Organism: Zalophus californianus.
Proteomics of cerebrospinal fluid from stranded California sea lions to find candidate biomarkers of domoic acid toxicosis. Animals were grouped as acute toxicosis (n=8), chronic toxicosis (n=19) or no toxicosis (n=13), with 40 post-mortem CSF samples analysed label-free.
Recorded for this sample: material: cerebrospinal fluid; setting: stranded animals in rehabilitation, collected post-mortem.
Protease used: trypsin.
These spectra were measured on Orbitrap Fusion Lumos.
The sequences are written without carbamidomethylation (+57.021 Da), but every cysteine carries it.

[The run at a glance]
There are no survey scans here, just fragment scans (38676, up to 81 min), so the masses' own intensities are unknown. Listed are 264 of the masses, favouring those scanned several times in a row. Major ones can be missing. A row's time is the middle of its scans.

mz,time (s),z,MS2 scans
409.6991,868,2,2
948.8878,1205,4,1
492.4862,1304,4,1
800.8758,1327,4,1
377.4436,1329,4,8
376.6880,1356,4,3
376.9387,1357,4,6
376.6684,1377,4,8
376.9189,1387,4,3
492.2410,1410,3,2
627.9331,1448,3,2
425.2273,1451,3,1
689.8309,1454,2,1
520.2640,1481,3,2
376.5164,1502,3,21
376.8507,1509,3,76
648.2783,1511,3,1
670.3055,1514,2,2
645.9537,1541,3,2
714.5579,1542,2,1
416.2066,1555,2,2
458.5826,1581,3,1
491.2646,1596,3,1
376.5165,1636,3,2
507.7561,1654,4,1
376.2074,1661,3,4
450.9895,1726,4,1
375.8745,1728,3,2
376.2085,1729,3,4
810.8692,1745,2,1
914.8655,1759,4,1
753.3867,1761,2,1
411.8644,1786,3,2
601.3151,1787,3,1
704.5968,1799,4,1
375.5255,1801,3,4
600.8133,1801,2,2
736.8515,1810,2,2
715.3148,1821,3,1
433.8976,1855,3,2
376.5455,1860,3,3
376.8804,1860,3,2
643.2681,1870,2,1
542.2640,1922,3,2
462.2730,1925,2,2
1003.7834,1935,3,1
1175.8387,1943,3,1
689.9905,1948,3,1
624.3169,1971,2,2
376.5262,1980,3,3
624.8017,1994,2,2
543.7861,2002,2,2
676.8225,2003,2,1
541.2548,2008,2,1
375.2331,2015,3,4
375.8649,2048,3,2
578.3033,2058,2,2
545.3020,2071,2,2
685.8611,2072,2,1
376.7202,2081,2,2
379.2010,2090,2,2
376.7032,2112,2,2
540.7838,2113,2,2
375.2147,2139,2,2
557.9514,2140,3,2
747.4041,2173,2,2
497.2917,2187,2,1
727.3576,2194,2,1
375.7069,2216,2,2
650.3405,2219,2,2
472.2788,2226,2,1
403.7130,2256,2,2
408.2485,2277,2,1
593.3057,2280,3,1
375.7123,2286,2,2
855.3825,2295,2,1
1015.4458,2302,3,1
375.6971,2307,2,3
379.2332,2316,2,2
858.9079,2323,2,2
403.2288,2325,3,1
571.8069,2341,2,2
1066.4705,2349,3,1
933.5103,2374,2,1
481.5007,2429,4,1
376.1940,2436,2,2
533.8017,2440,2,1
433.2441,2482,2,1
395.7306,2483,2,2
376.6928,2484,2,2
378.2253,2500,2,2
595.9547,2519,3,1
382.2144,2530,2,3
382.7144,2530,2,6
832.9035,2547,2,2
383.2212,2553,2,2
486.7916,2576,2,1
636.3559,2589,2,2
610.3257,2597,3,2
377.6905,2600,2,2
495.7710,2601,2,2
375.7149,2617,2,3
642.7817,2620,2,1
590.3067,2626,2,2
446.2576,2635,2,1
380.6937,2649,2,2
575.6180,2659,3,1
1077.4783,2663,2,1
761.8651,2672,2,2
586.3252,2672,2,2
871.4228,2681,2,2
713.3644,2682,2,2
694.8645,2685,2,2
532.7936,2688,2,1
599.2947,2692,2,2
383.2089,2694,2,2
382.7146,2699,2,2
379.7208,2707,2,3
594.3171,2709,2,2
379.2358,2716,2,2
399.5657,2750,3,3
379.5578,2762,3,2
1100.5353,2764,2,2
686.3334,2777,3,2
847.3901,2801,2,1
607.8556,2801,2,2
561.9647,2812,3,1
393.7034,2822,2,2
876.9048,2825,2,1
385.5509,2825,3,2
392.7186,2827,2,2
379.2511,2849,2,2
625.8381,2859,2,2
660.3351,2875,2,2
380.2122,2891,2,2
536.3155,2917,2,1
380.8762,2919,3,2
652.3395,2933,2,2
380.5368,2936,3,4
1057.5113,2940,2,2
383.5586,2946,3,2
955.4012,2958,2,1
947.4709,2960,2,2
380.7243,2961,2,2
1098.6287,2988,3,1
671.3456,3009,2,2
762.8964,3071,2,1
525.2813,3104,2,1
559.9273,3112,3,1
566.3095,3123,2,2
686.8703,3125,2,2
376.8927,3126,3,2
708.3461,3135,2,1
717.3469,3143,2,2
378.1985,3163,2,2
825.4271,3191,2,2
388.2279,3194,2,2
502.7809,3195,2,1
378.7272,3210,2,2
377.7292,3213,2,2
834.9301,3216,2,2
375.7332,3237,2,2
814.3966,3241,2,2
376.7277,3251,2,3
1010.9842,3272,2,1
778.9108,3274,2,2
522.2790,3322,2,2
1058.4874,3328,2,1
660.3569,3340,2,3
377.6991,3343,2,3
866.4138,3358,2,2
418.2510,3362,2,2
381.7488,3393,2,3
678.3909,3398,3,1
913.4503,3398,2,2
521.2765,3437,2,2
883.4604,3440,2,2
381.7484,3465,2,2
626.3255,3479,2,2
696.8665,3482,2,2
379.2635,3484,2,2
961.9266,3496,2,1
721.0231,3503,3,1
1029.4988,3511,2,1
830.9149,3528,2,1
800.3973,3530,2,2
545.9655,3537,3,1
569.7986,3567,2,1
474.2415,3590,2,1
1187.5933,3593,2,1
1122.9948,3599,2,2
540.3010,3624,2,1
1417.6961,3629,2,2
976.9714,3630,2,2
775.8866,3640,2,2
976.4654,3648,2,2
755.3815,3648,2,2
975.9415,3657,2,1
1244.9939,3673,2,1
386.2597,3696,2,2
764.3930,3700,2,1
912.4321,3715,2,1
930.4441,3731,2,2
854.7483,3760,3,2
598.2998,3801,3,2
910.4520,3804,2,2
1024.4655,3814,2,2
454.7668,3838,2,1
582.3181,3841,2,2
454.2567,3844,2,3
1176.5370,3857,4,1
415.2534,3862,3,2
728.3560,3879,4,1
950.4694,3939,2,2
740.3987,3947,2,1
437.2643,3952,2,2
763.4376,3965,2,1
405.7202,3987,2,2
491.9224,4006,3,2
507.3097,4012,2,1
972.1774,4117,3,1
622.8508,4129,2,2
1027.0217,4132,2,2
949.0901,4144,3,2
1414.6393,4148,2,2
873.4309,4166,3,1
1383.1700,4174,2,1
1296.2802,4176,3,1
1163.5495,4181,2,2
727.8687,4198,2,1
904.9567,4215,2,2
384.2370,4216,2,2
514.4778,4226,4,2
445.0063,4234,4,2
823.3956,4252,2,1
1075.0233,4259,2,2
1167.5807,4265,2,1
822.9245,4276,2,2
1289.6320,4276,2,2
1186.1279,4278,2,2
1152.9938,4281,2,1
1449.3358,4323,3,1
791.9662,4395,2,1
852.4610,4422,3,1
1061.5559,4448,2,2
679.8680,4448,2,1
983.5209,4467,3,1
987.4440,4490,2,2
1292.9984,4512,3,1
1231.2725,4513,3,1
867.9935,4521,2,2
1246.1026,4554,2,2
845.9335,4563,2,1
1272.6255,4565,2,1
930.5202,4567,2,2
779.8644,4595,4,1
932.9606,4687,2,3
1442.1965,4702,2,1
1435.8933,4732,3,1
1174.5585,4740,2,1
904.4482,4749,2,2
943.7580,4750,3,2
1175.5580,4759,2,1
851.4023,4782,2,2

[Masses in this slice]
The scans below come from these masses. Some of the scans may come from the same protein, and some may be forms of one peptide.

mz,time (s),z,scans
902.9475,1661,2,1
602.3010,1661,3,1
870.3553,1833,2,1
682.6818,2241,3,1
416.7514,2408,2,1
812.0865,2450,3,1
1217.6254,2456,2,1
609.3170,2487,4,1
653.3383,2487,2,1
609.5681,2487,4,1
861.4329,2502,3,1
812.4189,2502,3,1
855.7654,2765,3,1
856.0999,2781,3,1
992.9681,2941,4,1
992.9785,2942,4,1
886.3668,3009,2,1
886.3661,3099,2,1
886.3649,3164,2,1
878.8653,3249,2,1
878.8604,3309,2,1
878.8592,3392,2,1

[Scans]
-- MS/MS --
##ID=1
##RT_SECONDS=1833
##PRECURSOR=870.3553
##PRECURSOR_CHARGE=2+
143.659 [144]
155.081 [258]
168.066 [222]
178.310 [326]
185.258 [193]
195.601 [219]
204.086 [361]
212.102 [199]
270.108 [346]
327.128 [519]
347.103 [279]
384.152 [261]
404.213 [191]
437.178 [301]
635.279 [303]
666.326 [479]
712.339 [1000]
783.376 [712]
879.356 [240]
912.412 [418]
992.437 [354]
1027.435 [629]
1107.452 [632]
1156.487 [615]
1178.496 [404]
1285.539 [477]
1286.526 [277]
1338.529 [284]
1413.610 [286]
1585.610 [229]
Assignments:
- internal-CAD, 347.103
- b4-H2O, 384.152
- y4, 404.213
- y6, 635.279
- y8, 879.356
- y9, 992.437
- y10, 1107.452
- y11, 1178.496
- y12, 1338.529
First choice: ESGQCADIDECAGAEK
Probability: 90%
Next best: nothing close

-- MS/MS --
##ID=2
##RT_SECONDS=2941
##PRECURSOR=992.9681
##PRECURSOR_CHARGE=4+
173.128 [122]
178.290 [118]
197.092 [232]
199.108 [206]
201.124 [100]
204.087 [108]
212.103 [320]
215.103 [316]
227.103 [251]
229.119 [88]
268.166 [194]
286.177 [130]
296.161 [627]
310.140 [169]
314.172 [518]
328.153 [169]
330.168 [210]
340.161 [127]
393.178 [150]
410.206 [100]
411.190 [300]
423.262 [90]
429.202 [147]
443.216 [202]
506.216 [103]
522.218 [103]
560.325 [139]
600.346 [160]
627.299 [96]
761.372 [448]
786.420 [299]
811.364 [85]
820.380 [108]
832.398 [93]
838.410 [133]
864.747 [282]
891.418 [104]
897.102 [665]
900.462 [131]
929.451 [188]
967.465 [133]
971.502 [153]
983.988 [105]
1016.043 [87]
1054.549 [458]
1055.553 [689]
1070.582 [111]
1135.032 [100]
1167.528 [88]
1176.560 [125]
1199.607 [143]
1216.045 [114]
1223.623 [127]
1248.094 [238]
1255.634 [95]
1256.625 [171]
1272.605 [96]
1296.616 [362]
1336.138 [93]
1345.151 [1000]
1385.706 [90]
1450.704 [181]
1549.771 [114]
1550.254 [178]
Assignments:
- internal-TV-CO, 173.128
- b2-H2O, 197.092
- internal-TP, 199.108
- internal-TV, 201.124
- internal-PN, 212.103
- b2, 215.103
- internal-EP, 227.103
- internal-VE, 229.119
- a3, 286.177
- b3-H2O, 296.161
- internal-PET-H2O, 310.140
- b3, 314.172
- internal-PET, 328.153
- internal-TVE, 330.168
- internal-PTPN, 410.206
- y3, 423.262
- internal-PETT, 429.202
- b4, 443.216
- y4, 560.325
- internal-PETTPT, 627.299
- y6, 786.420
- y21+++, 832.398
- y22+++, 864.747
- y15++, 891.418
- y23+++, 897.102
- y7, 900.462
- y25+++, 967.465
- y8, 971.502
- y9, 1070.582
- y10, 1199.607
- y21++, 1248.094
- y22++, 1296.616
- y23-H2O++, 1336.138
- y23++, 1345.151
- y25++, 1450.704
First choice: (+42.01)-ATVEPETTPTPNPPPTEEEKTESHQEVANPEHYIK
Probability: 90%
Next best: nothing close

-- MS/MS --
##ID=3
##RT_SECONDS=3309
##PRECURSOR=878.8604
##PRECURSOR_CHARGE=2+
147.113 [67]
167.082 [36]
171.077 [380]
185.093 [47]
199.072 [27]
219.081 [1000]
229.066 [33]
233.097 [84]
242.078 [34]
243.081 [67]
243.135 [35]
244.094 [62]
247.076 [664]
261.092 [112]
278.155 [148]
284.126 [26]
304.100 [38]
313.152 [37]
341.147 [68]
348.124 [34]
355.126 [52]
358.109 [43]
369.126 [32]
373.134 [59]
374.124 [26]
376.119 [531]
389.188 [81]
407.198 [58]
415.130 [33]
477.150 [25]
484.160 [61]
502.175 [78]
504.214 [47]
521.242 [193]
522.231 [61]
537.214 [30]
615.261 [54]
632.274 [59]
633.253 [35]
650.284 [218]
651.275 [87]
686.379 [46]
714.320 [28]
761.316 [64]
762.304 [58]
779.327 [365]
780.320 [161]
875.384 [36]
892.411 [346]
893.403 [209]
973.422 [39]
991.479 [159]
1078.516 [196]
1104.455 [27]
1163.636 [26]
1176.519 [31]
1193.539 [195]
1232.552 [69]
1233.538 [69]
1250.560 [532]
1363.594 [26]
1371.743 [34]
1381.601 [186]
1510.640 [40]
Assignments:
- y1, 147.113
- a2, 219.081
- b2-H2O, 229.066
- internal-ME-CO, 233.097
- internal-ME-H2O, 243.081
- internal-IE, 243.135
- internal-EN, 244.094
- b2, 247.076
- internal-ME, 261.092
- y2, 278.155
- internal-MGN(+0.98), 304.100
- a3, 348.124
- internal-EEN-H2O, 355.126
- b3-H2O, 358.109
- internal-EEN, 373.134
- b3, 376.119
- y3-H2O, 389.188
- y3, 407.198
- y4-NH3, 504.214
- y4, 521.242
- y5-H2O, 632.274
- y5-NH3, 633.253
- y5, 650.284
- y6-H2O, 761.316
- y6-NH3, 762.304
- y6, 779.327
- y7-NH3, 875.384
- y7, 892.411
- y8, 991.479
- y9, 1078.516
- y10-NH3, 1176.519
- y10, 1193.539
- y11-H2O, 1232.552
- y11-NH3, 1233.538
- y11, 1250.560
- y12-H2O, 1363.594
- y12, 1381.601
- y13, 1510.640
First choice: DMEMGN(+0.98)SVIEENEMK
Probability: 99%
Next best: nothing close

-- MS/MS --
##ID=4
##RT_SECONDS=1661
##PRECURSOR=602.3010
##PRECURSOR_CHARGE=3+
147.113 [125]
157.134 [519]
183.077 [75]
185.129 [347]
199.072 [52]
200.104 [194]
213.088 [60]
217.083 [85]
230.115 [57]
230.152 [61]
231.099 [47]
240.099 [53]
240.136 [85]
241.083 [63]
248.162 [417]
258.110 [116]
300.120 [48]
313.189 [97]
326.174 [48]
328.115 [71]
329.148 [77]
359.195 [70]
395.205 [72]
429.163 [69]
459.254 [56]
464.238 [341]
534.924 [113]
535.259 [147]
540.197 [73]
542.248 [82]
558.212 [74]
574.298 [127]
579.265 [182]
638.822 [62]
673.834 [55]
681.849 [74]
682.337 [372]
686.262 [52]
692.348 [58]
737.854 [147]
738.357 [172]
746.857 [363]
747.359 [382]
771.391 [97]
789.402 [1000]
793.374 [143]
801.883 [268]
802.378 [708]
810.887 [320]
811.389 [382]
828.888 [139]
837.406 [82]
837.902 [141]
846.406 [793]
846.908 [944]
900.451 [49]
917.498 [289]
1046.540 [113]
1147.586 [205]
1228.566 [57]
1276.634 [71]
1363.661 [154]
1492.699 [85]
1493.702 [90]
Assignments:
- y1, 147.113
- a2, 157.134
- b2, 185.129
- internal-ES-H2O, 199.072
- internal-AQ, 200.104
- internal-ET-H2O, 213.088
- internal-ES, 217.083
- internal-QE-CO, 230.115
- y2-H2O, 230.152
- internal-ET, 231.099
- internal-QE-H2O, 240.099
- y2, 248.162
- internal-QE, 258.110
- b3, 313.189
- internal-PID, 326.174
- internal-AQE, 329.148
- y3-H2O, 359.195
- y7++, 395.205
- y8++, 459.254
- y4, 464.238
- internal-PIDSE, 542.248
- y10++, 574.298
- y5, 579.265
- y11++, 638.822
- y12++, 682.337
- y6, 692.348
- y13-H2O++, 737.854
- y13-H2O++ isotope, 738.357
- y13++, 746.857
- y13++ isotope, 747.359
- y7-H2O, 771.391
- y7, 789.402
- y14-H2O++, 801.883
- y14-NH3++, 802.378
- y14++, 810.887
- y14++ isotope, 811.389
- y15-H2O++, 837.406
- y15-H2O++ isotope, 837.902
- y15++, 846.406
- y15++ isotope, 846.908
- y8, 917.498
- y9, 1046.540
- y10, 1147.586
- y11, 1276.634
- y12, 1363.661
- y13, 1492.699
- y13 isotope, 1493.702
First choice: IAQESETEKPIDSETK
Probability: 99%
Next best: nothing close

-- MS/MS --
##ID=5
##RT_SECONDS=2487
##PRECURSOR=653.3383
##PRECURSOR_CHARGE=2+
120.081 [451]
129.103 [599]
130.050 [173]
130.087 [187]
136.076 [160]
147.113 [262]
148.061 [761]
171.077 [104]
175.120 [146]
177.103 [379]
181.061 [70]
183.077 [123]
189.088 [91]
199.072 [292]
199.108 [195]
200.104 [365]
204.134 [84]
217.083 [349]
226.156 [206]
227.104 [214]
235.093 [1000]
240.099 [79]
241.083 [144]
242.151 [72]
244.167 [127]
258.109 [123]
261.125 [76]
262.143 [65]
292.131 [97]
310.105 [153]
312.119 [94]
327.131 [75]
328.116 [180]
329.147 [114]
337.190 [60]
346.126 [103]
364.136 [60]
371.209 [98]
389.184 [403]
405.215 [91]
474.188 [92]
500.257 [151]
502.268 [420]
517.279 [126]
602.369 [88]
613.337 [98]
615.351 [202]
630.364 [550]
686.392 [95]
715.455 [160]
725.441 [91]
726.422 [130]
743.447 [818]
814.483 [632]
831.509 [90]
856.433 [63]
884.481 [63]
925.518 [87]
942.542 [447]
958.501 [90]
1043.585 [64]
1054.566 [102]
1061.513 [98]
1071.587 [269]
Assignments:
- y1-H2O, 130.050
- imm(Y), 136.076
- y1, 148.061
- internal-AQ, 200.104
- y2-H2O, 217.083
- b2, 226.156
- y2, 235.093
- internal-QE-H2O, 240.099
- internal-QL, 242.151
- internal-QE, 258.109
- internal-PY, 261.125
- internal-YQ, 292.131
- internal-AQE, 329.147
- y3-H2O, 346.126
- y3, 364.136
- b3-H2O, 371.209
- internal-PYQ, 389.184
- internal-YQL, 405.215
- y4-H2O, 474.188
- b4-NH3, 500.257
- internal-PYQL, 502.268
- b4, 517.279
- a5, 602.369
- b5-NH3, 613.337
- internal-PYQLI, 615.351
- b5, 630.364
- internal-PYQLIA, 686.392
- a6, 715.455
- b6-H2O, 725.441
- b6-NH3, 726.422
- b6, 743.447
- b7, 814.483
- b8-NH3, 925.518
- b8, 942.542
- a9, 1043.585
- b9-NH3, 1054.566
- b9, 1071.587
First choice: KPYQLIAQESE
Probability: 99%
Next best: nothing close

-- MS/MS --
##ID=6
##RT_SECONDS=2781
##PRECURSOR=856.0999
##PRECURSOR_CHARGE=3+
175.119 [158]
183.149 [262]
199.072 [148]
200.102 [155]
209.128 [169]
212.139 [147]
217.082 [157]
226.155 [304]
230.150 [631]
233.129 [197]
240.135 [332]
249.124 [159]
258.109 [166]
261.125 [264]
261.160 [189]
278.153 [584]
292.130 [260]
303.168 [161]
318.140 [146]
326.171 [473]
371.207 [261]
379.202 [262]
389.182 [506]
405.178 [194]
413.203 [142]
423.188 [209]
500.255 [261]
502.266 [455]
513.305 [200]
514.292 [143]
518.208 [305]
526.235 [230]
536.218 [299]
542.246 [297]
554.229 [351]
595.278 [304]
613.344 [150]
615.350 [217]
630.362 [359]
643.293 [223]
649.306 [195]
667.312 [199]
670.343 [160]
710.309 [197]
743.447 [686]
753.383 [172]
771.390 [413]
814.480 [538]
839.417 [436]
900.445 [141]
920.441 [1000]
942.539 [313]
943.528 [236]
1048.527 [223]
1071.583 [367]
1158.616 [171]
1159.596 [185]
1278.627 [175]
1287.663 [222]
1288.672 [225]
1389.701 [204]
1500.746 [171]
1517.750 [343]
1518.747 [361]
Assignments:
- internal-ES-H2O, 199.072
- internal-AQ, 200.102
- b2-NH3, 209.128
- internal-TK-H2O, 212.139
- internal-ES, 217.082
- b2, 226.155
- internal-TK, 230.150
- internal-QE, 258.109
- y2-NH3, 261.125
- y2, 278.153
- internal-YQ, 292.130
- internal-PID, 326.171
- b3-H2O, 371.207
- y3, 379.202
- internal-PYQ, 389.182
- internal-PIDS, 413.203
- b4-NH3, 500.255
- internal-PYQL, 502.266
- internal-PIDSE, 542.246
- y5, 595.278
- internal-PYQLI, 615.350
- b5, 630.362
- internal-PIDSET, 643.293
- y6, 710.309
- b6, 743.447
- b7, 814.480
- y8, 920.441
- b8, 942.539
- y9, 1048.527
- b9, 1071.583
- b10, 1158.616
- y11, 1278.627
- b11, 1287.663
- b11 isotope, 1288.672
- b13, 1517.750
- b13 isotope, 1518.747
First choice: KPYQLIAQESETEKPIDSETKM with an M+1 precursor
Probability: 99%
Next best: nothing close

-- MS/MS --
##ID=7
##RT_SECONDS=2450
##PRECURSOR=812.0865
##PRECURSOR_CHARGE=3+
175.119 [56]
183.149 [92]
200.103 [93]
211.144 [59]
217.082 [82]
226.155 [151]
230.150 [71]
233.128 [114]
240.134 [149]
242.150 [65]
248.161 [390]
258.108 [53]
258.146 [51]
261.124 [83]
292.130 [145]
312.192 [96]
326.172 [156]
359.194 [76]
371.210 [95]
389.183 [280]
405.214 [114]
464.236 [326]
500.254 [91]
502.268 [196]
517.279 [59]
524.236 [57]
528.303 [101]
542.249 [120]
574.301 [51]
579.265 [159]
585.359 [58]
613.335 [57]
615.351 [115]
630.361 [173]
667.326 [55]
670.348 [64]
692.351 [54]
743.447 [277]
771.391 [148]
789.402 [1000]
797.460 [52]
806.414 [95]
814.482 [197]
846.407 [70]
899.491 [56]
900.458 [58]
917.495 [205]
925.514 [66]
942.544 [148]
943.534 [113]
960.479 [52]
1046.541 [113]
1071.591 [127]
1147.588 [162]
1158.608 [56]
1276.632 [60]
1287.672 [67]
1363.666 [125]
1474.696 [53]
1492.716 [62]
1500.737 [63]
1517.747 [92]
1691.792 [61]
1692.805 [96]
Against scan 4, the neutral mass is about 629.36 Da heavier. Shared peaks include scan 4's y8, y9, y10, y10++, y11, y12, y13 and y15++. Moved by the same mass: that scan's b2 to 814.482 (b7 here), b3 to 942.544 (b8 here).
Assignments:
- internal-PI-CO, 183.149
- internal-AQ, 200.103
- internal-PI, 211.144
- internal-ES, 217.082
- b2, 226.155
- y2-H2O, 230.150
- internal-PY-CO, 233.128
- internal-EK-H2O, 240.134
- internal-QL, 242.150
- y2, 248.161
- internal-QE, 258.108
- internal-EK, 258.146
- internal-PY, 261.124
- internal-YQ, 292.130
- internal-PID, 326.172
- y3-H2O, 359.194
- b3-H2O, 371.210
- internal-PYQ, 389.183
- internal-YQL, 405.214
- y4, 464.236
- b4-NH3, 500.254
- internal-PYQL, 502.268
- b4, 517.279
- internal-PIDSE, 542.249
- y10++, 574.301
- y5, 579.265
- b5-NH3, 613.335
- internal-PYQLI, 615.351
- b5, 630.361
- y6, 692.351
- b6, 743.447
- y7-H2O, 771.391
- y7, 789.402
- b7-NH3, 797.460
- p-NH3+++, 806.414
- b7, 814.482
- y15++, 846.407
- y8-H2O, 899.491
- y8-NH3, 900.458
- y8, 917.495
- b8-NH3, 925.514
- b8, 942.544
- y9, 1046.541
- b9, 1071.591
- y10, 1147.588
- b10, 1158.608
- y11, 1276.632
- b11, 1287.672
- y12, 1363.666
- y13-H2O, 1474.696
- y13, 1492.716
- b13-NH3, 1500.737
- b13, 1517.747
- y15, 1691.792
- y15 isotope, 1692.805
First choice: KPYQLIAQESETEKPIDSETK
Probability: 99%
Next best: nothing close

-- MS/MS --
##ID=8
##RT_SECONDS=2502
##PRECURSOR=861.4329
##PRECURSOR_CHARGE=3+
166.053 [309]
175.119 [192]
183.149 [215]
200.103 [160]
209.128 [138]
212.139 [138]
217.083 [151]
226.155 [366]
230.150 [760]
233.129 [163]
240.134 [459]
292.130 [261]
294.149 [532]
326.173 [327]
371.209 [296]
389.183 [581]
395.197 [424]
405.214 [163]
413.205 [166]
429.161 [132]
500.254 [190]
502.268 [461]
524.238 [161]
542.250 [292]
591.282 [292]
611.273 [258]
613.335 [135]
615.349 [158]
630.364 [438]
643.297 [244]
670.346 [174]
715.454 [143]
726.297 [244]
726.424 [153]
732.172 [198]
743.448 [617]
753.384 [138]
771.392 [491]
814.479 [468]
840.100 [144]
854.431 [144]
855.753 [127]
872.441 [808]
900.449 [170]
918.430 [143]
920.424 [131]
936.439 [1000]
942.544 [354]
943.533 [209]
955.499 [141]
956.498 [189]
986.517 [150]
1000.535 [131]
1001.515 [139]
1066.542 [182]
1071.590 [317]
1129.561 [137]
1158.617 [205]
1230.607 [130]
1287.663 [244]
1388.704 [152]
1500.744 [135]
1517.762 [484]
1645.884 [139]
Assignments:
- y1, 166.053
- internal-AQ, 200.103
- b2-NH3, 209.128
- internal-ES, 217.083
- b2, 226.155
- y2-CH4SO, 230.150
- internal-YQ, 292.130
- y2, 294.149
- internal-PID, 326.173
- b3-H2O, 371.209
- internal-PYQ, 389.183
- y3, 395.197
- internal-YQL, 405.214
- internal-PIDS, 413.205
- b4-NH3, 500.254
- internal-PYQL, 502.268
- y4, 524.238
- internal-PIDSE, 542.250
- y5, 611.273
- b5-NH3, 613.335
- internal-PYQLI, 615.349
- b5, 630.364
- internal-PIDSET, 643.297
- a6, 715.454
- y6, 726.297
- b6-NH3, 726.424
- b6, 743.448
- b7, 814.479
- y8-CH4SO, 872.441
- y8-H2O, 918.430
- y8, 936.439
- b8, 942.544
- y9-CH4SO, 1000.535
- b9, 1071.590
- b10, 1158.617
- b11, 1287.663
- b12, 1388.704
- b13, 1517.762
First choice: KPYQLIAQESETEKPIDSETKM(+15.99) with an M+1 precursor
Probability: 99%
Next best: nothing close

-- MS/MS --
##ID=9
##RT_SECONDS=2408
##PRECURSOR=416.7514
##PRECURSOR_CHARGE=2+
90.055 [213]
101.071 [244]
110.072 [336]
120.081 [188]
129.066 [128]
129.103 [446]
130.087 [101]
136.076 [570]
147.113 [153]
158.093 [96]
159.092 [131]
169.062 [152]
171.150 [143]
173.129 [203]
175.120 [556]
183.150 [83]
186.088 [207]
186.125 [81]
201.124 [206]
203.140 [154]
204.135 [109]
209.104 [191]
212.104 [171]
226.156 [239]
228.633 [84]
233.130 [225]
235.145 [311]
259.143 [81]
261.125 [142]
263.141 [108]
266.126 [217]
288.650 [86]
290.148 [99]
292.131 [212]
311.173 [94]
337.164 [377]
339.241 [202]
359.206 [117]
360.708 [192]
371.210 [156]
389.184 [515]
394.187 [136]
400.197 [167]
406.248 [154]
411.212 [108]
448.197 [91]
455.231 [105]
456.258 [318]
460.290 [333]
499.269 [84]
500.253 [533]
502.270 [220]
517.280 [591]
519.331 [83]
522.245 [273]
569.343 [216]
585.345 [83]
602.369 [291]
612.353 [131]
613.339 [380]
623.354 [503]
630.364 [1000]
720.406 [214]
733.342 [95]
Relative to scan 5, the neutral mass is about 473.17 Da lighter. The peaks in common include scan 5's b2, b4 and b5.
Assignments:
- y1, 90.055
- imm(Q), 101.071
- imm(Y), 136.076
- y2, 203.140
- b2, 226.156
- b4++, 259.143
- b3-H2O, 371.210
- internal-PYQ, 389.184
- b4-H2O, 499.269
- b4-NH3, 500.253
- internal-PYQL, 502.270
- b4, 517.280
- a5, 602.369
- b5-H2O, 612.353
- b5-NH3, 613.339
- b5, 630.364
First choice: KPYQLIA
Probability: 90%
Next best: nothing close

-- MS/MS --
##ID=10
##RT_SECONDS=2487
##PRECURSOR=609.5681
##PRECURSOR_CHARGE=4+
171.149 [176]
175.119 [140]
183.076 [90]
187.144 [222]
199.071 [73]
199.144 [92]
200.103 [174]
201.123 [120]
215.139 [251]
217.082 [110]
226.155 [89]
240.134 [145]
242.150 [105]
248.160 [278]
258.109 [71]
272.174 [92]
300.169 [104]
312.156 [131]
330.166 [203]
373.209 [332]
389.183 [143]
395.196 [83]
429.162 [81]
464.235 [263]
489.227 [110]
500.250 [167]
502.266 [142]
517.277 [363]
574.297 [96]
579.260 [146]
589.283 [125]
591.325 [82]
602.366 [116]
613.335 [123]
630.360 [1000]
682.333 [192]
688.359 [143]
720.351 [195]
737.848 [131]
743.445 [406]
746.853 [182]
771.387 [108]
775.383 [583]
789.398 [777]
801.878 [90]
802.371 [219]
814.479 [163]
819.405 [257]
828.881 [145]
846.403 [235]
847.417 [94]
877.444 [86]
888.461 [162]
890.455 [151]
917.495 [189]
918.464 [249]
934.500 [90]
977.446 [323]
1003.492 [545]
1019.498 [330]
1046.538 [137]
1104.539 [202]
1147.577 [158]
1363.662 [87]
Assignments:
- internal-ES-H2O, 199.071
- internal-AQ, 200.103
- internal-ES, 217.082
- b2, 226.155
- internal-QL, 242.150
- y2, 248.160
- internal-QE, 258.109
- internal-PYQ, 389.183
- y4, 464.235
- b4-NH3, 500.250
- internal-PYQL, 502.266
- b4, 517.277
- y10++, 574.297
- y5, 579.260
- a5, 602.366
- b5-NH3, 613.335
- b5, 630.360
- y12++, 682.333
- y13-H2O++, 737.848
- b6, 743.445
- y13++, 746.853
- y7-H2O, 771.387
- y7, 789.398
- y14-H2O++, 801.878
- y14-NH3++, 802.371
- b7, 814.479
- y15++, 846.403
- y8, 917.495
- y9, 1046.538
- y10, 1147.577
- y12, 1363.662
First choice: KPYQLIAQESETEKPIDSETK with an M+1 precursor
Probability: 99%
Next best: nothing close

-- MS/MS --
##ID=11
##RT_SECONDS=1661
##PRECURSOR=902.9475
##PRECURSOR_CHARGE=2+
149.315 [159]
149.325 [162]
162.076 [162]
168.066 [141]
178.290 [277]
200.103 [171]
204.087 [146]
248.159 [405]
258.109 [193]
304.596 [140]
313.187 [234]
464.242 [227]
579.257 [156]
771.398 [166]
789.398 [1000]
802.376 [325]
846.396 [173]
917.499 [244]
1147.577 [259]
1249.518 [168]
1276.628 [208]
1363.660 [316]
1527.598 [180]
Same neutral mass as scan 4, at another charge and at about the same time. Shared peaks include scan 4's y4, y5, y7, y8, y10, y11, y12 and y15++.
Assignments:
- internal-AQ, 200.103
- y2, 248.159
- internal-QE, 258.109
- b3, 313.187
- y4, 464.242
- y5, 579.257
- y7-H2O, 771.398
- y7, 789.398
- y14-NH3++, 802.376
- y15++, 846.396
- y8, 917.499
- y10, 1147.577
- y11, 1276.628
- y12, 1363.660
First choice: IAQESETEKPIDSETK
Probability: 99%
Next best: nothing close

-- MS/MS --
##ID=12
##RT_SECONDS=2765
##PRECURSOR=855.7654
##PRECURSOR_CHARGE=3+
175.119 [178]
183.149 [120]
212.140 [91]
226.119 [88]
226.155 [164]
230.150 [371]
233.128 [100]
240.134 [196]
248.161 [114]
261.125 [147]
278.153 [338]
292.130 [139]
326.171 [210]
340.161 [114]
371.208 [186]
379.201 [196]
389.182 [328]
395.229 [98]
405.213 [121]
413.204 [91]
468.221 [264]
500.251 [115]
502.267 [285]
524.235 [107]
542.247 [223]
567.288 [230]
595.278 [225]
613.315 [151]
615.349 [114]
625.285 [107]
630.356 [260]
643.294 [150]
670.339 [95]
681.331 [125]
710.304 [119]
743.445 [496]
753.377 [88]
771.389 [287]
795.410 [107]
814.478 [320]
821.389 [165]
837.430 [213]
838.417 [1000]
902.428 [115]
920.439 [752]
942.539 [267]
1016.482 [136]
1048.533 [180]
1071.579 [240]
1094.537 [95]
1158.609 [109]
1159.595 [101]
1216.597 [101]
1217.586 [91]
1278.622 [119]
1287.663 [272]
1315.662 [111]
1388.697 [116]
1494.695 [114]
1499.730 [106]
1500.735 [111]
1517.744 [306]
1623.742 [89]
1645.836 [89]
Against scan 7, this peptide measures about 131.04 Da heavier. Shared peaks include that scan's b5, b6, b7, b8, b9, b10, b11 and b13. Moved by the same mass: that scan's y2 to 379.201 (y3 here), y4 to 595.278 (y5 here), y5 to 710.304 (y6 here), y7 to 920.439 (y8 here), y8 to 1048.533 (y9 here).
Assignments:
- internal-TK-H2O, 212.140
- b2, 226.155
- internal-TK, 230.150
- y2-NH3, 261.125
- y2, 278.153
- internal-YQ, 292.130
- internal-PID, 326.171
- b3-H2O, 371.208
- y3, 379.201
- internal-PYQ, 389.182
- internal-YQL, 405.213
- internal-PIDS, 413.204
- b4-NH3, 500.251
- internal-PYQL, 502.267
- internal-PIDSE, 542.247
- y5, 595.278
- internal-PYQLI, 615.349
- b5, 630.356
- internal-PIDSET, 643.294
- y6, 710.304
- b6, 743.445
- b7, 814.478
- y8-H2O, 902.428
- y8, 920.439
- b8, 942.539
- y18-NH3++, 1016.482
- y9, 1048.533
- b9, 1071.579
- b10, 1158.609
- y11, 1278.622
- b11, 1287.663
- b12, 1388.697
- y13, 1494.695
- b13-H2O, 1499.730
- b13-NH3, 1500.735
- b13, 1517.744
- y14, 1623.742
- b14, 1645.836
First choice: KPYQLIAQESETEKPIDSETKM
Probability: 99%
Next best: nothing close

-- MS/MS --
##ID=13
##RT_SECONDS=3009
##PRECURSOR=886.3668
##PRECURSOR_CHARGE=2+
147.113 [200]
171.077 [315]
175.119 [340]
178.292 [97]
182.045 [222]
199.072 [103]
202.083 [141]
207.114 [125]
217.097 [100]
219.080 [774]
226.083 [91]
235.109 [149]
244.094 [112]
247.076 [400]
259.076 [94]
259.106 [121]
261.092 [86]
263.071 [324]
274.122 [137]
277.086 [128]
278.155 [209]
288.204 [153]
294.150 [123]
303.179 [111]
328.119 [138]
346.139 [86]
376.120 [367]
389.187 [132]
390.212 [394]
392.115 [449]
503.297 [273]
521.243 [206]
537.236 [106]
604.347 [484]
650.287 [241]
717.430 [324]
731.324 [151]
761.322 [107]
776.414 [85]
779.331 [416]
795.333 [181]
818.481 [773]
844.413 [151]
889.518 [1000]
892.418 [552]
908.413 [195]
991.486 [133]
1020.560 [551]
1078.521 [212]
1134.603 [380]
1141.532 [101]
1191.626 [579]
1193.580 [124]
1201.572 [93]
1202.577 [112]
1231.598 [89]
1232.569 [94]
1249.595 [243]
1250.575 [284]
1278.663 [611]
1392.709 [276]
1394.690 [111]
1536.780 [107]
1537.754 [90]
Compared with scan 3, this peptide measures about 15.01 Da heavier. Shared peaks include that scan's y1, y2, y4, y5, y6, y7, y8 and y9.
Assignments:
- y1, 147.113
- a2, 219.080
- b2, 247.076
- internal-GNS, 259.106
- y2, 278.155
- b3, 376.120
- y3-H2O, 389.187
- y4, 521.243
- y5, 650.287
- y6-H2O, 761.322
- y6, 779.331
- y7, 892.418
- y8, 991.486
- y9, 1078.521
- y11-NH3, 1232.569
- y11, 1249.595
First choice: DMEM(+15.99)GNSVIEENEMK
Probability: 80%
Next best: DM(+15.99)EMGNSVIEENEMK (prob. 20%)

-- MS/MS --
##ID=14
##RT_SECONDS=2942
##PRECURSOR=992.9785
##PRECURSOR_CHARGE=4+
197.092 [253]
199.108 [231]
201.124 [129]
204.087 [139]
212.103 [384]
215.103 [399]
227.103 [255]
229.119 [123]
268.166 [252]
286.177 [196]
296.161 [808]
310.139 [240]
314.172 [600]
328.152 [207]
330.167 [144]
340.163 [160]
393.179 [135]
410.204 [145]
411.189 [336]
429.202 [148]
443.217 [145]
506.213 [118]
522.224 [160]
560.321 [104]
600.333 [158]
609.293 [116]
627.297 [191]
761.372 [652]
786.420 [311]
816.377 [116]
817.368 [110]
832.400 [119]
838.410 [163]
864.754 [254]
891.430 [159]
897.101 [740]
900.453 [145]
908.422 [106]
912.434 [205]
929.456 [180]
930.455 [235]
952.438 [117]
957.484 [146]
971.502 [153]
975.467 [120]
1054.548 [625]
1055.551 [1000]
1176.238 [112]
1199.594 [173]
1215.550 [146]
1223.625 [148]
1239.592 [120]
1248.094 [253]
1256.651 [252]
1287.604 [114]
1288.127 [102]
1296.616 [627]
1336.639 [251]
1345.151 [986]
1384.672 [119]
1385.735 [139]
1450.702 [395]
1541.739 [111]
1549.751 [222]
Same precursor as scan 2 and at about the same time. Recurring here: that scan's y15++, y21++, y21+++, y22++, y22+++, y23++, y23+++ and y25++.
Assignments:
- b2-H2O, 197.092
- internal-TP, 199.108
- internal-TV, 201.124
- internal-PN, 212.103
- b2, 215.103
- internal-EP, 227.103
- internal-VE, 229.119
- a3, 286.177
- b3-H2O, 296.161
- internal-PET-H2O, 310.139
- b3, 314.172
- internal-PET, 328.152
- internal-TVE, 330.167
- internal-PTPN, 410.204
- internal-PETT, 429.202
- b4, 443.217
- y4, 560.321
- internal-PETTPT, 627.297
- y6, 786.420
- y21+++, 832.400
- y22+++, 864.754
- y15++, 891.430
- y23+++, 897.101
- y7, 900.453
- y8, 971.502
- y31+++, 1176.238
- y21-NH3++, 1239.592
- y21++, 1248.094
- y22-H2O++, 1287.604
- y22-NH3++, 1288.127
- y22++, 1296.616
- y23-NH3++, 1336.639
- y23++, 1345.151
- y25++, 1450.702
- y27++, 1549.751
First choice: (+42.01)-ATVEPETTPTPNPPPTEEEKTESHQEVANPEHYIK
Probability: 90%
Next best: nothing close

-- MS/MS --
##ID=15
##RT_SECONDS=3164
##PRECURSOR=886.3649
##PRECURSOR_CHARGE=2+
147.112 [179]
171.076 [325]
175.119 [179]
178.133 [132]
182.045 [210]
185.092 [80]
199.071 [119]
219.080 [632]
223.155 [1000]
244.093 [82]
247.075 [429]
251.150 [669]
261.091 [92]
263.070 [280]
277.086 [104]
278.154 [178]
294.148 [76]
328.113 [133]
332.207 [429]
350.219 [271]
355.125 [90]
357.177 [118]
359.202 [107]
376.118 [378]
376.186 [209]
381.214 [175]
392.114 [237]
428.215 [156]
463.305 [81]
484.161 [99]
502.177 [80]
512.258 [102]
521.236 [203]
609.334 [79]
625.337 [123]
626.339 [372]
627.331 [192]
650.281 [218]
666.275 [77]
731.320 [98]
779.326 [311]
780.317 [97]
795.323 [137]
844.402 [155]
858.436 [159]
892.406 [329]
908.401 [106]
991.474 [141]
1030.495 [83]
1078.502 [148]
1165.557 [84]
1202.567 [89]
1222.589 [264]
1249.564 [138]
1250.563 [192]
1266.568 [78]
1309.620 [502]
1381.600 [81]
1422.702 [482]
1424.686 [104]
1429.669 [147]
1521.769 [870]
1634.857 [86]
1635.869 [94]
Against scan 3, the neutral mass is about 15.01 Da heavier. The peaks in common include that scan's y1, y2, y4, y5, y6, y7, y8 and y9.
Assignments:
- y1, 147.112
- a2, 219.080
- b2, 247.075
- y2, 278.154
- b3, 376.118
- internal-EENE, 502.177
- y4, 521.236
- y5, 650.281
- y6, 779.326
- y7, 892.406
- y8, 991.474
- y9, 1078.502
- y11, 1249.564
- y11 isotope, 1250.563
First choice: DMEM(+15.99)GNSVIEENEMK
Probability: 95%
Next best: nothing close
Apparently also in the isolation window: HIVLSGGSTMYPGLPSR (2+, m/z 886.46): y1 175.119, b2 251.150, b3 350.219, y3 359.202, b4 463.305, y11 1165.557, y12 1222.589, y13 1309.620, y14 1422.702, y15 1521.769, y16 1634.857

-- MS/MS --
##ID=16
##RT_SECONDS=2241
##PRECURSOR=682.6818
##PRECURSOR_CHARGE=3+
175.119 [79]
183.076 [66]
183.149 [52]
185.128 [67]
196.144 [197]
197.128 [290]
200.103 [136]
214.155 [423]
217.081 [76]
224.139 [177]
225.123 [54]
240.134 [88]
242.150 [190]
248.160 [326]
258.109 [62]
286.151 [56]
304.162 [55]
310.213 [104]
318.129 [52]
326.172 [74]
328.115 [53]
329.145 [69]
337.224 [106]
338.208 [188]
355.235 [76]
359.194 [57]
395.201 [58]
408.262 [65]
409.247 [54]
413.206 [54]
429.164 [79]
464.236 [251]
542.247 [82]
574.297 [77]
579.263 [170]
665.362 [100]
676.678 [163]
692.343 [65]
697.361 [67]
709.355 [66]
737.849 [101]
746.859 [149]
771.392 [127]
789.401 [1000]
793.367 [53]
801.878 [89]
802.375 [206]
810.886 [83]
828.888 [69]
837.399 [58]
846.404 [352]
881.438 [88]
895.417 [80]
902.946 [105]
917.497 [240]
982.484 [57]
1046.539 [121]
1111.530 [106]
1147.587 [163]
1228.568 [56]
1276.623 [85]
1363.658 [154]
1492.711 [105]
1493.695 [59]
Relative to scan 4, this peptide measures about 241.14 Da heavier. The peaks in common include that scan's y10, y10++, y11, y12, y13, y13++, y14++ and y15++.
Assignments:
- internal-IA, 185.128
- internal-AQ, 200.103
- a2, 214.155
- internal-ES, 217.081
- b2-H2O, 224.139
- b2-NH3, 225.123
- b2, 242.150
- y2, 248.160
- internal-QE, 258.109
- internal-SET, 318.129
- internal-PID, 326.172
- internal-AQE, 329.145
- b3-H2O, 337.224
- b3-NH3, 338.208
- b3, 355.235
- y3-H2O, 359.194
- y7++, 395.201
- b4-H2O, 408.262
- b4-NH3, 409.247
- internal-PIDS, 413.206
- y4, 464.236
- internal-PIDSE, 542.247
- y10++, 574.297
- y5, 579.263
- b6-H2O, 665.362
- p-H2O+++, 676.678
- y6, 692.343
- y13-H2O++, 737.849
- y13++, 746.859
- y7-H2O, 771.392
- y7, 789.401
- y14-H2O++, 801.878
- y14-NH3++, 802.375
- y14++, 810.886
- y15-H2O++, 837.399
- y15++, 846.404
- b8-H2O, 881.438
- y16++, 902.946
- y8, 917.497
- b9-H2O, 982.484
- y9, 1046.539
- b10-H2O, 1111.530
- y10, 1147.587
- y11, 1276.623
- y12, 1363.658
- y13, 1492.711
First choice: QLIAQESETEKPIDSETK
Probability: 99%
Next best: nothing close

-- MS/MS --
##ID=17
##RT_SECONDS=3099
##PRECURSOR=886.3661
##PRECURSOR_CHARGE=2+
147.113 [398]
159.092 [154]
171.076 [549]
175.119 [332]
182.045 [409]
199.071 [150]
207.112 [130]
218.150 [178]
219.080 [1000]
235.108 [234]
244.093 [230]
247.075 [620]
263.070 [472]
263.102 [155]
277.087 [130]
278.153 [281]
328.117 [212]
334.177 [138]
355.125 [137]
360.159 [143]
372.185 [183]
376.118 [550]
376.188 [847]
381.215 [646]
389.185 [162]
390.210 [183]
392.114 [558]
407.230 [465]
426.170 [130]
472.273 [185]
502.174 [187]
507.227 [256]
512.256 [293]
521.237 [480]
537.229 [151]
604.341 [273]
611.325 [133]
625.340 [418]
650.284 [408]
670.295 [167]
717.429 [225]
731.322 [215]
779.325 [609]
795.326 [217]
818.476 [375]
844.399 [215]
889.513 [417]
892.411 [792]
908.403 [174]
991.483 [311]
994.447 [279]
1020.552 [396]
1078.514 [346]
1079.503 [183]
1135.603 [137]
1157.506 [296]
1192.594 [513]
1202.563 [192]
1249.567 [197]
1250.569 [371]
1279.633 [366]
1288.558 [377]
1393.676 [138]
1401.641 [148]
The same precursor as scan 15. Recurring here: that scan's y2, y4, y5, y6, y7, y8, y9 and y11.
Assignments:
- y1, 147.113
- a2, 219.080
- b2, 247.075
- y2, 278.153
- b3, 376.118
- y3-H2O, 389.185
- y4, 521.237
- y5, 650.284
- y6, 779.325
- y7, 892.411
- y8, 991.483
- y9, 1078.514
- y11, 1249.567
First choice: DMEM(+15.99)GNSVIEENEMK
Probability: 65%
Next best: DM(+15.99)EMGNSVIEENEMK (prob. 35%)

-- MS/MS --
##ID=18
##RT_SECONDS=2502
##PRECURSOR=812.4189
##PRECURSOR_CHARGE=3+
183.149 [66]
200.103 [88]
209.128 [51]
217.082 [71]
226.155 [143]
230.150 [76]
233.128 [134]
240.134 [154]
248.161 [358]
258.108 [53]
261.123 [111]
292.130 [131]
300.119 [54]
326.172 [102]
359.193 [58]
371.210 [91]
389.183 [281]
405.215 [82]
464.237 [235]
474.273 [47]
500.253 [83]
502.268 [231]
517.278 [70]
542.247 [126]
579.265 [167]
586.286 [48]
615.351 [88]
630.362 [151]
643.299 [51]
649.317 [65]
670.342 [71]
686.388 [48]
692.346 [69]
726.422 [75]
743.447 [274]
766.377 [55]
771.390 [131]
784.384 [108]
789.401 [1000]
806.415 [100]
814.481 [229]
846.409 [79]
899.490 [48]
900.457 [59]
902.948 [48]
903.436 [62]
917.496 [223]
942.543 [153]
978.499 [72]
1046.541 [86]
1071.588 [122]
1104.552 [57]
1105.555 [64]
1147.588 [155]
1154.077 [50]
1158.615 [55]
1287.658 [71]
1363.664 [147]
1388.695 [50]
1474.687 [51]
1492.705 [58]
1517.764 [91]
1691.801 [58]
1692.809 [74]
Assignments:
- internal-AQ, 200.103
- b2-NH3, 209.128
- internal-ES, 217.082
- b2, 226.155
- y2-H2O, 230.150
- internal-PY-CO, 233.128
- y2, 248.161
- internal-QE, 258.108
- internal-PY, 261.123
- internal-YQ, 292.130
- internal-PID, 326.172
- y3-H2O, 359.193
- b3-H2O, 371.210
- internal-PYQ, 389.183
- internal-YQL, 405.215
- y4, 464.237
- b4-NH3, 500.253
- internal-PYQL, 502.268
- b4, 517.278
- internal-PIDSE, 542.247
- y5, 579.265
- internal-PYQLI, 615.351
- b5, 630.362
- internal-PIDSET, 643.299
- internal-PYQLIA, 686.388
- y6, 692.346
- b6-NH3, 726.422
- b6, 743.447
- y7-H2O, 771.390
- y7, 789.401
- p-NH3+++, 806.415
- b7, 814.481
- y15++, 846.409
- y8-H2O, 899.490
- y16++, 902.948
- y8, 917.496
- b8, 942.543
- y9, 1046.541
- b9, 1071.588
- y10, 1147.588
- b10, 1158.615
- b11, 1287.658
- y12, 1363.664
- y13-H2O, 1474.687
- y13, 1492.705
- b13, 1517.764
- y15, 1691.801
- y15 isotope, 1692.809
First choice: KPYQLIAQESETEKPIDSETK with an M+1 precursor
Probability: 99%
Next best: nothing close

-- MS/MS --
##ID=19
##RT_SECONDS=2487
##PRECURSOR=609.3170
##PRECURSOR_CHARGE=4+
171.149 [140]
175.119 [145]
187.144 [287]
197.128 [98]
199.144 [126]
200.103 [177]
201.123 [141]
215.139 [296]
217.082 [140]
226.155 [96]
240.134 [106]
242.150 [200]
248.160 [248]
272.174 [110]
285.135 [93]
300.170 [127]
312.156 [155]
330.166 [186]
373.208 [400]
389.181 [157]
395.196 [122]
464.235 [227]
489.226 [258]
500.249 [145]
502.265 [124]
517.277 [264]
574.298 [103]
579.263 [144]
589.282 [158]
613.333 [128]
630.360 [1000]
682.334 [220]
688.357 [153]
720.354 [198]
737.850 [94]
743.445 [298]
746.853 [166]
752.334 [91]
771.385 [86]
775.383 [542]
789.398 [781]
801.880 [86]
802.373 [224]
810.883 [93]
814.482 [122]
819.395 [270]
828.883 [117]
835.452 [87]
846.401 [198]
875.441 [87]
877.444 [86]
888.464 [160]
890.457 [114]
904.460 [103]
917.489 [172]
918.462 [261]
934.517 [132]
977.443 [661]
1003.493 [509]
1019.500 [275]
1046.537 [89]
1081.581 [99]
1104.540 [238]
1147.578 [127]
The same neutral mass as scan 7, in a different charge state. Recurring here: scan 7's y4, y5, y7, y8, y9, y10, y10++ and y15++.
Assignments:
- internal-AQ, 200.103
- internal-ES, 217.082
- b2, 226.155
- internal-QL, 242.150
- y2, 248.160
- internal-PYQ, 389.181
- y4, 464.235
- b4-NH3, 500.249
- internal-PYQL, 502.265
- b4, 517.277
- y10++, 574.298
- y5, 579.263
- b5-NH3, 613.333
- b5, 630.360
- y12++, 682.334
- y13-H2O++, 737.850
- b6, 743.445
- y13++, 746.853
- y7-H2O, 771.385
- y7, 789.398
- y14-H2O++, 801.880
- y14-NH3++, 802.373
- y14++, 810.883
- b7, 814.482
- y15++, 846.401
- y8, 917.489
- y9, 1046.537
- y10, 1147.578
First choice: KPYQLIAQESETEKPIDSETK
Probability: 99%
Next best: nothing close

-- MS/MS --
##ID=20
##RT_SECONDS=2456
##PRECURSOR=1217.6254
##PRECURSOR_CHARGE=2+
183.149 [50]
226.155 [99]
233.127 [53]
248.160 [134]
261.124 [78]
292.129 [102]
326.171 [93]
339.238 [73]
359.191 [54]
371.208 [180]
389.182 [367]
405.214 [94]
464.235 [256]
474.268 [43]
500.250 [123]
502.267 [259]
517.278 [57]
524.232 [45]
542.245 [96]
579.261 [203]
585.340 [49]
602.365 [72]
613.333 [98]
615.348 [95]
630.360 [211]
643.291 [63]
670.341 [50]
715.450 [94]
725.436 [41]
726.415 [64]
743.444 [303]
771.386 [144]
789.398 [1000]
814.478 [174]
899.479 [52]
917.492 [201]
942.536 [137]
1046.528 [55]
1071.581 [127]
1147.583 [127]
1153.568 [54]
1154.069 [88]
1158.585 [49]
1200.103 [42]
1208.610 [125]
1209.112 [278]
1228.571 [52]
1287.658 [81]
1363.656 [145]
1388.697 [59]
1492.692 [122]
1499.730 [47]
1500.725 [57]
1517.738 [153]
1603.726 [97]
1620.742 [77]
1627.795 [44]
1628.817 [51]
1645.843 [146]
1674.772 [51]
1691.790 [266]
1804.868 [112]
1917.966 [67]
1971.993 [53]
The same neutral mass as scan 7, at another charge and at about the same time. Shared peaks include scan 7's y5, y7, y8, y9, y10, y12, y13 and y15.
Assignments:
- b2, 226.155
- internal-PY-CO, 233.127
- y2, 248.160
- internal-PY, 261.124
- internal-YQ, 292.129
- internal-PID, 326.171
- internal-KPI, 339.238
- y3-H2O, 359.191
- b3-H2O, 371.208
- internal-PYQ, 389.182
- internal-YQL, 405.214
- y4, 464.235
- b4-NH3, 500.250
- internal-PYQL, 502.267
- b4, 517.278
- internal-PIDSE, 542.245
- y5, 579.261
- a5, 602.365
- b5-NH3, 613.333
- internal-PYQLI, 615.348
- b5, 630.360
- internal-PIDSET, 643.291
- a6, 715.450
- b6-H2O, 725.436
- b6-NH3, 726.415
- b6, 743.444
- y7-H2O, 771.386
- y7, 789.398
- b7, 814.478
- y8-H2O, 899.479
- y8, 917.492
- b8, 942.536
- y9, 1046.528
- b9, 1071.581
- y10, 1147.583
- y20++, 1153.568
- y20++ isotope, 1154.069
- p-H2O++, 1208.610
- p-NH3++, 1209.112
- b11, 1287.658
- y12, 1363.656
- b12, 1388.697
- y13, 1492.692
- b13-H2O, 1499.730
- b13-NH3, 1500.725
- b13, 1517.738
- y14-NH3, 1603.726
- y14, 1620.742
- b14-NH3, 1628.817
- b14, 1645.843
- y15-NH3, 1674.772
- y15, 1691.790
- y16, 1804.868
- y17, 1917.966
First choice: KPYQLIAQESETEKPIDSETK
Probability: 99%
Next best: nothing close

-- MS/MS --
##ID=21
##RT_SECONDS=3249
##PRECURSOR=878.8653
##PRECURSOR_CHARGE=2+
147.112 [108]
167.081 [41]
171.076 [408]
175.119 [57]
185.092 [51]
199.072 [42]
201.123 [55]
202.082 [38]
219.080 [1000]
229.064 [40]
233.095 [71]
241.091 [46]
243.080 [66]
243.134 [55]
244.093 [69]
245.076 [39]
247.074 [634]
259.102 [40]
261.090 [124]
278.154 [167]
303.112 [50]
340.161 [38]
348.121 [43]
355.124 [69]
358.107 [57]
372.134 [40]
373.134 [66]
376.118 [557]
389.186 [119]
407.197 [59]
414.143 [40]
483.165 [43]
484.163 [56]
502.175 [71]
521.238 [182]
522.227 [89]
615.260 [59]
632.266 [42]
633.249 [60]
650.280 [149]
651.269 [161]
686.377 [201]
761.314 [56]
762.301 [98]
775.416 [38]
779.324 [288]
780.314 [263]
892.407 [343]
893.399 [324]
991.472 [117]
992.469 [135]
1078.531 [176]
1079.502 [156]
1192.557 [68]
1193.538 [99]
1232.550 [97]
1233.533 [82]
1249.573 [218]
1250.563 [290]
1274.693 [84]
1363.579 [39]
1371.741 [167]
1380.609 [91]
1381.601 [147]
Same precursor as scan 3. A modification may sit on another residue here, which would move the fragments between the two sites. Shared peaks include scan 3's b2, b3, y1, y2, y3, y10, y11 and y12.
Assignments:
- y1, 147.112
- internal-NS, 202.082
- a2, 219.080
- b2-H2O, 229.064
- internal-ME-CO, 233.095
- internal-ME-H2O, 243.080
- internal-IE, 243.134
- internal-EN(+0.98), 245.076
- b2, 247.074
- internal-ME, 261.090
- y2, 278.154
- internal-MGN, 303.112
- a3, 348.121
- b3-H2O, 358.107
- b3, 376.118
- y3-H2O, 389.186
- y3, 407.197
- y4, 522.227
- y5-H2O, 633.249
- y5, 651.269
- y6-H2O, 762.301
- y6, 780.314
- y7, 893.399
- y8, 992.469
- y9, 1079.502
- y10, 1193.538
- y11-H2O, 1232.550
- y11-NH3, 1233.533
- y11, 1250.563
- y12-H2O, 1363.579
- y12, 1381.601
First choice: DMEMGNSVIEEN(+0.98)EMK
Probability: 65%
Next best: DMEMGN(+0.98)SVIEENEMK (prob. 15%); other (prob. 20%)

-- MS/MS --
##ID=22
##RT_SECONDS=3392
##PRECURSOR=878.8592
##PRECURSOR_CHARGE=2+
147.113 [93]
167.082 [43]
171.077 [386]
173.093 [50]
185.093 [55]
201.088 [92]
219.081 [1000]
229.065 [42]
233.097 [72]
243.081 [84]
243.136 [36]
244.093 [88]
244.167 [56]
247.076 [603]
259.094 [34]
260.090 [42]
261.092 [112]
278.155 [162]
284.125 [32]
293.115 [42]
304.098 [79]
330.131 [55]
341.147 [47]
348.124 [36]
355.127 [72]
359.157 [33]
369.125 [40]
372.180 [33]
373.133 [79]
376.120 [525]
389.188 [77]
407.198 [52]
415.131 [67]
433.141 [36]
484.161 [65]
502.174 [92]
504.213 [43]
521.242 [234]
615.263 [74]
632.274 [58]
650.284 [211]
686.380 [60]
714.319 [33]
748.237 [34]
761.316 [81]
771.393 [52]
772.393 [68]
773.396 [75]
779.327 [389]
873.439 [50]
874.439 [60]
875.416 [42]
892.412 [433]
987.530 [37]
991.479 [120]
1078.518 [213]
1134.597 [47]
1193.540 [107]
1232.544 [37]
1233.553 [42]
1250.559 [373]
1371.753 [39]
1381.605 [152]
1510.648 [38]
The same precursor as scan 3. Shared peaks include that scan's y6, y7, y8, y9, y10, y11, y12 and y13.
Assignments:
- y1, 147.113
- a2, 219.081
- b2-H2O, 229.065
- internal-ME-CO, 233.097
- internal-ME-H2O, 243.081
- internal-IE, 243.136
- internal-EN, 244.093
- b2, 247.076
- internal-EE, 259.094
- internal-GN(+0.98)S, 260.090
- internal-ME, 261.092
- y2, 278.155
- internal-MGN(+0.98), 304.098
- a3, 348.124
- internal-GN(+0.98)SV, 359.157
- internal-IEE, 372.180
- b3, 376.120
- y3-H2O, 389.188
- y3, 407.198
- internal-EMGN(+0.98), 433.141
- y4-NH3, 504.213
- y4, 521.242
- y5-H2O, 632.274
- y5, 650.284
- b7-H2O, 748.237
- y6-H2O, 761.316
- y6, 779.327
- y7, 892.412
- y8, 991.479
- y9, 1078.518
- y10, 1193.540
- y11-H2O, 1232.544
- y11-H2O isotope, 1233.553
- y11, 1250.559
- y12, 1381.605
- y13, 1510.648
First choice: DMEMGN(+0.98)SVIEENEMK
Probability: 99%
Next best: nothing close

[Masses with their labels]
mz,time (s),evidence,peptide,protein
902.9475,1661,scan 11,IAQESETEKPIDSETK,SLC1A3
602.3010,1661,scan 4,IAQESETEKPIDSETK,SLC1A3
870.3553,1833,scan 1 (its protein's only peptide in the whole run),ESGQCADIDECAGAEK,CRELD2 (rests on one peptide)
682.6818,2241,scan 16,QLIAQESETEKPIDSETK,SLC1A3
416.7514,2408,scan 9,KPYQLIA,SLC1A3
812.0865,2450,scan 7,KPYQLIAQESETEKPIDSETK,SLC1A3
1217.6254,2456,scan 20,KPYQLIAQESETEKPIDSETK,SLC1A3
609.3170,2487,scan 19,KPYQLIAQESETEKPIDSETK,SLC1A3
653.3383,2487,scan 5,KPYQLIAQESE,SLC1A3
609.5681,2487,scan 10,KPYQLIAQESETEKPIDSETK with an M+1 precursor,SLC1A3
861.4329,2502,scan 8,KPYQLIAQESETEKPIDSETKM(+15.99) with an M+1 precursor,SLC1A3
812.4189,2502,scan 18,KPYQLIAQESETEKPIDSETK with an M+1 precursor,SLC1A3
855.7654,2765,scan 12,KPYQLIAQESETEKPIDSETKM,SLC1A3
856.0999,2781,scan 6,KPYQLIAQESETEKPIDSETKM with an M+1 precursor,SLC1A3
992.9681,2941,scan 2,(+42.01)-ATVEPETTPTPNPPPTEEEKTESHQEVANPEHYIK,EIF4E
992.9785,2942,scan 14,(+42.01)-ATVEPETTPTPNPPPTEEEKTESHQEVANPEHYIK,EIF4E
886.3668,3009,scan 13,DMEM(+15.99)GNSVIEENEMK (site uncertain),SLC1A3
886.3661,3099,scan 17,DMEM(+15.99)GNSVIEENEMK (site uncertain),SLC1A3
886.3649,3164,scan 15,DMEM(+15.99)GNSVIEENEMK,SLC1A3
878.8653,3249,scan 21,DMEMGNSVIEEN(+0.98)EMK (uncertain),"SLC1A3, if the peptide is right"
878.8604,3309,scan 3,DMEMGN(+0.98)SVIEENEMK,SLC1A3
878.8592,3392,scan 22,DMEMGN(+0.98)SVIEENEMK,SLC1A3

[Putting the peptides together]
- Scans 3, 4, 5, 6, 7, 8, 9, 10, 11, 12, 13, 15, 16, 17, 18, 19, 20 and 22: 7 peptides of Amino acid transporter (SLC1A3, A0A6J2E3W9). These scans cover residues 506-542 of its 542 residues. Scan 21 may belong here too.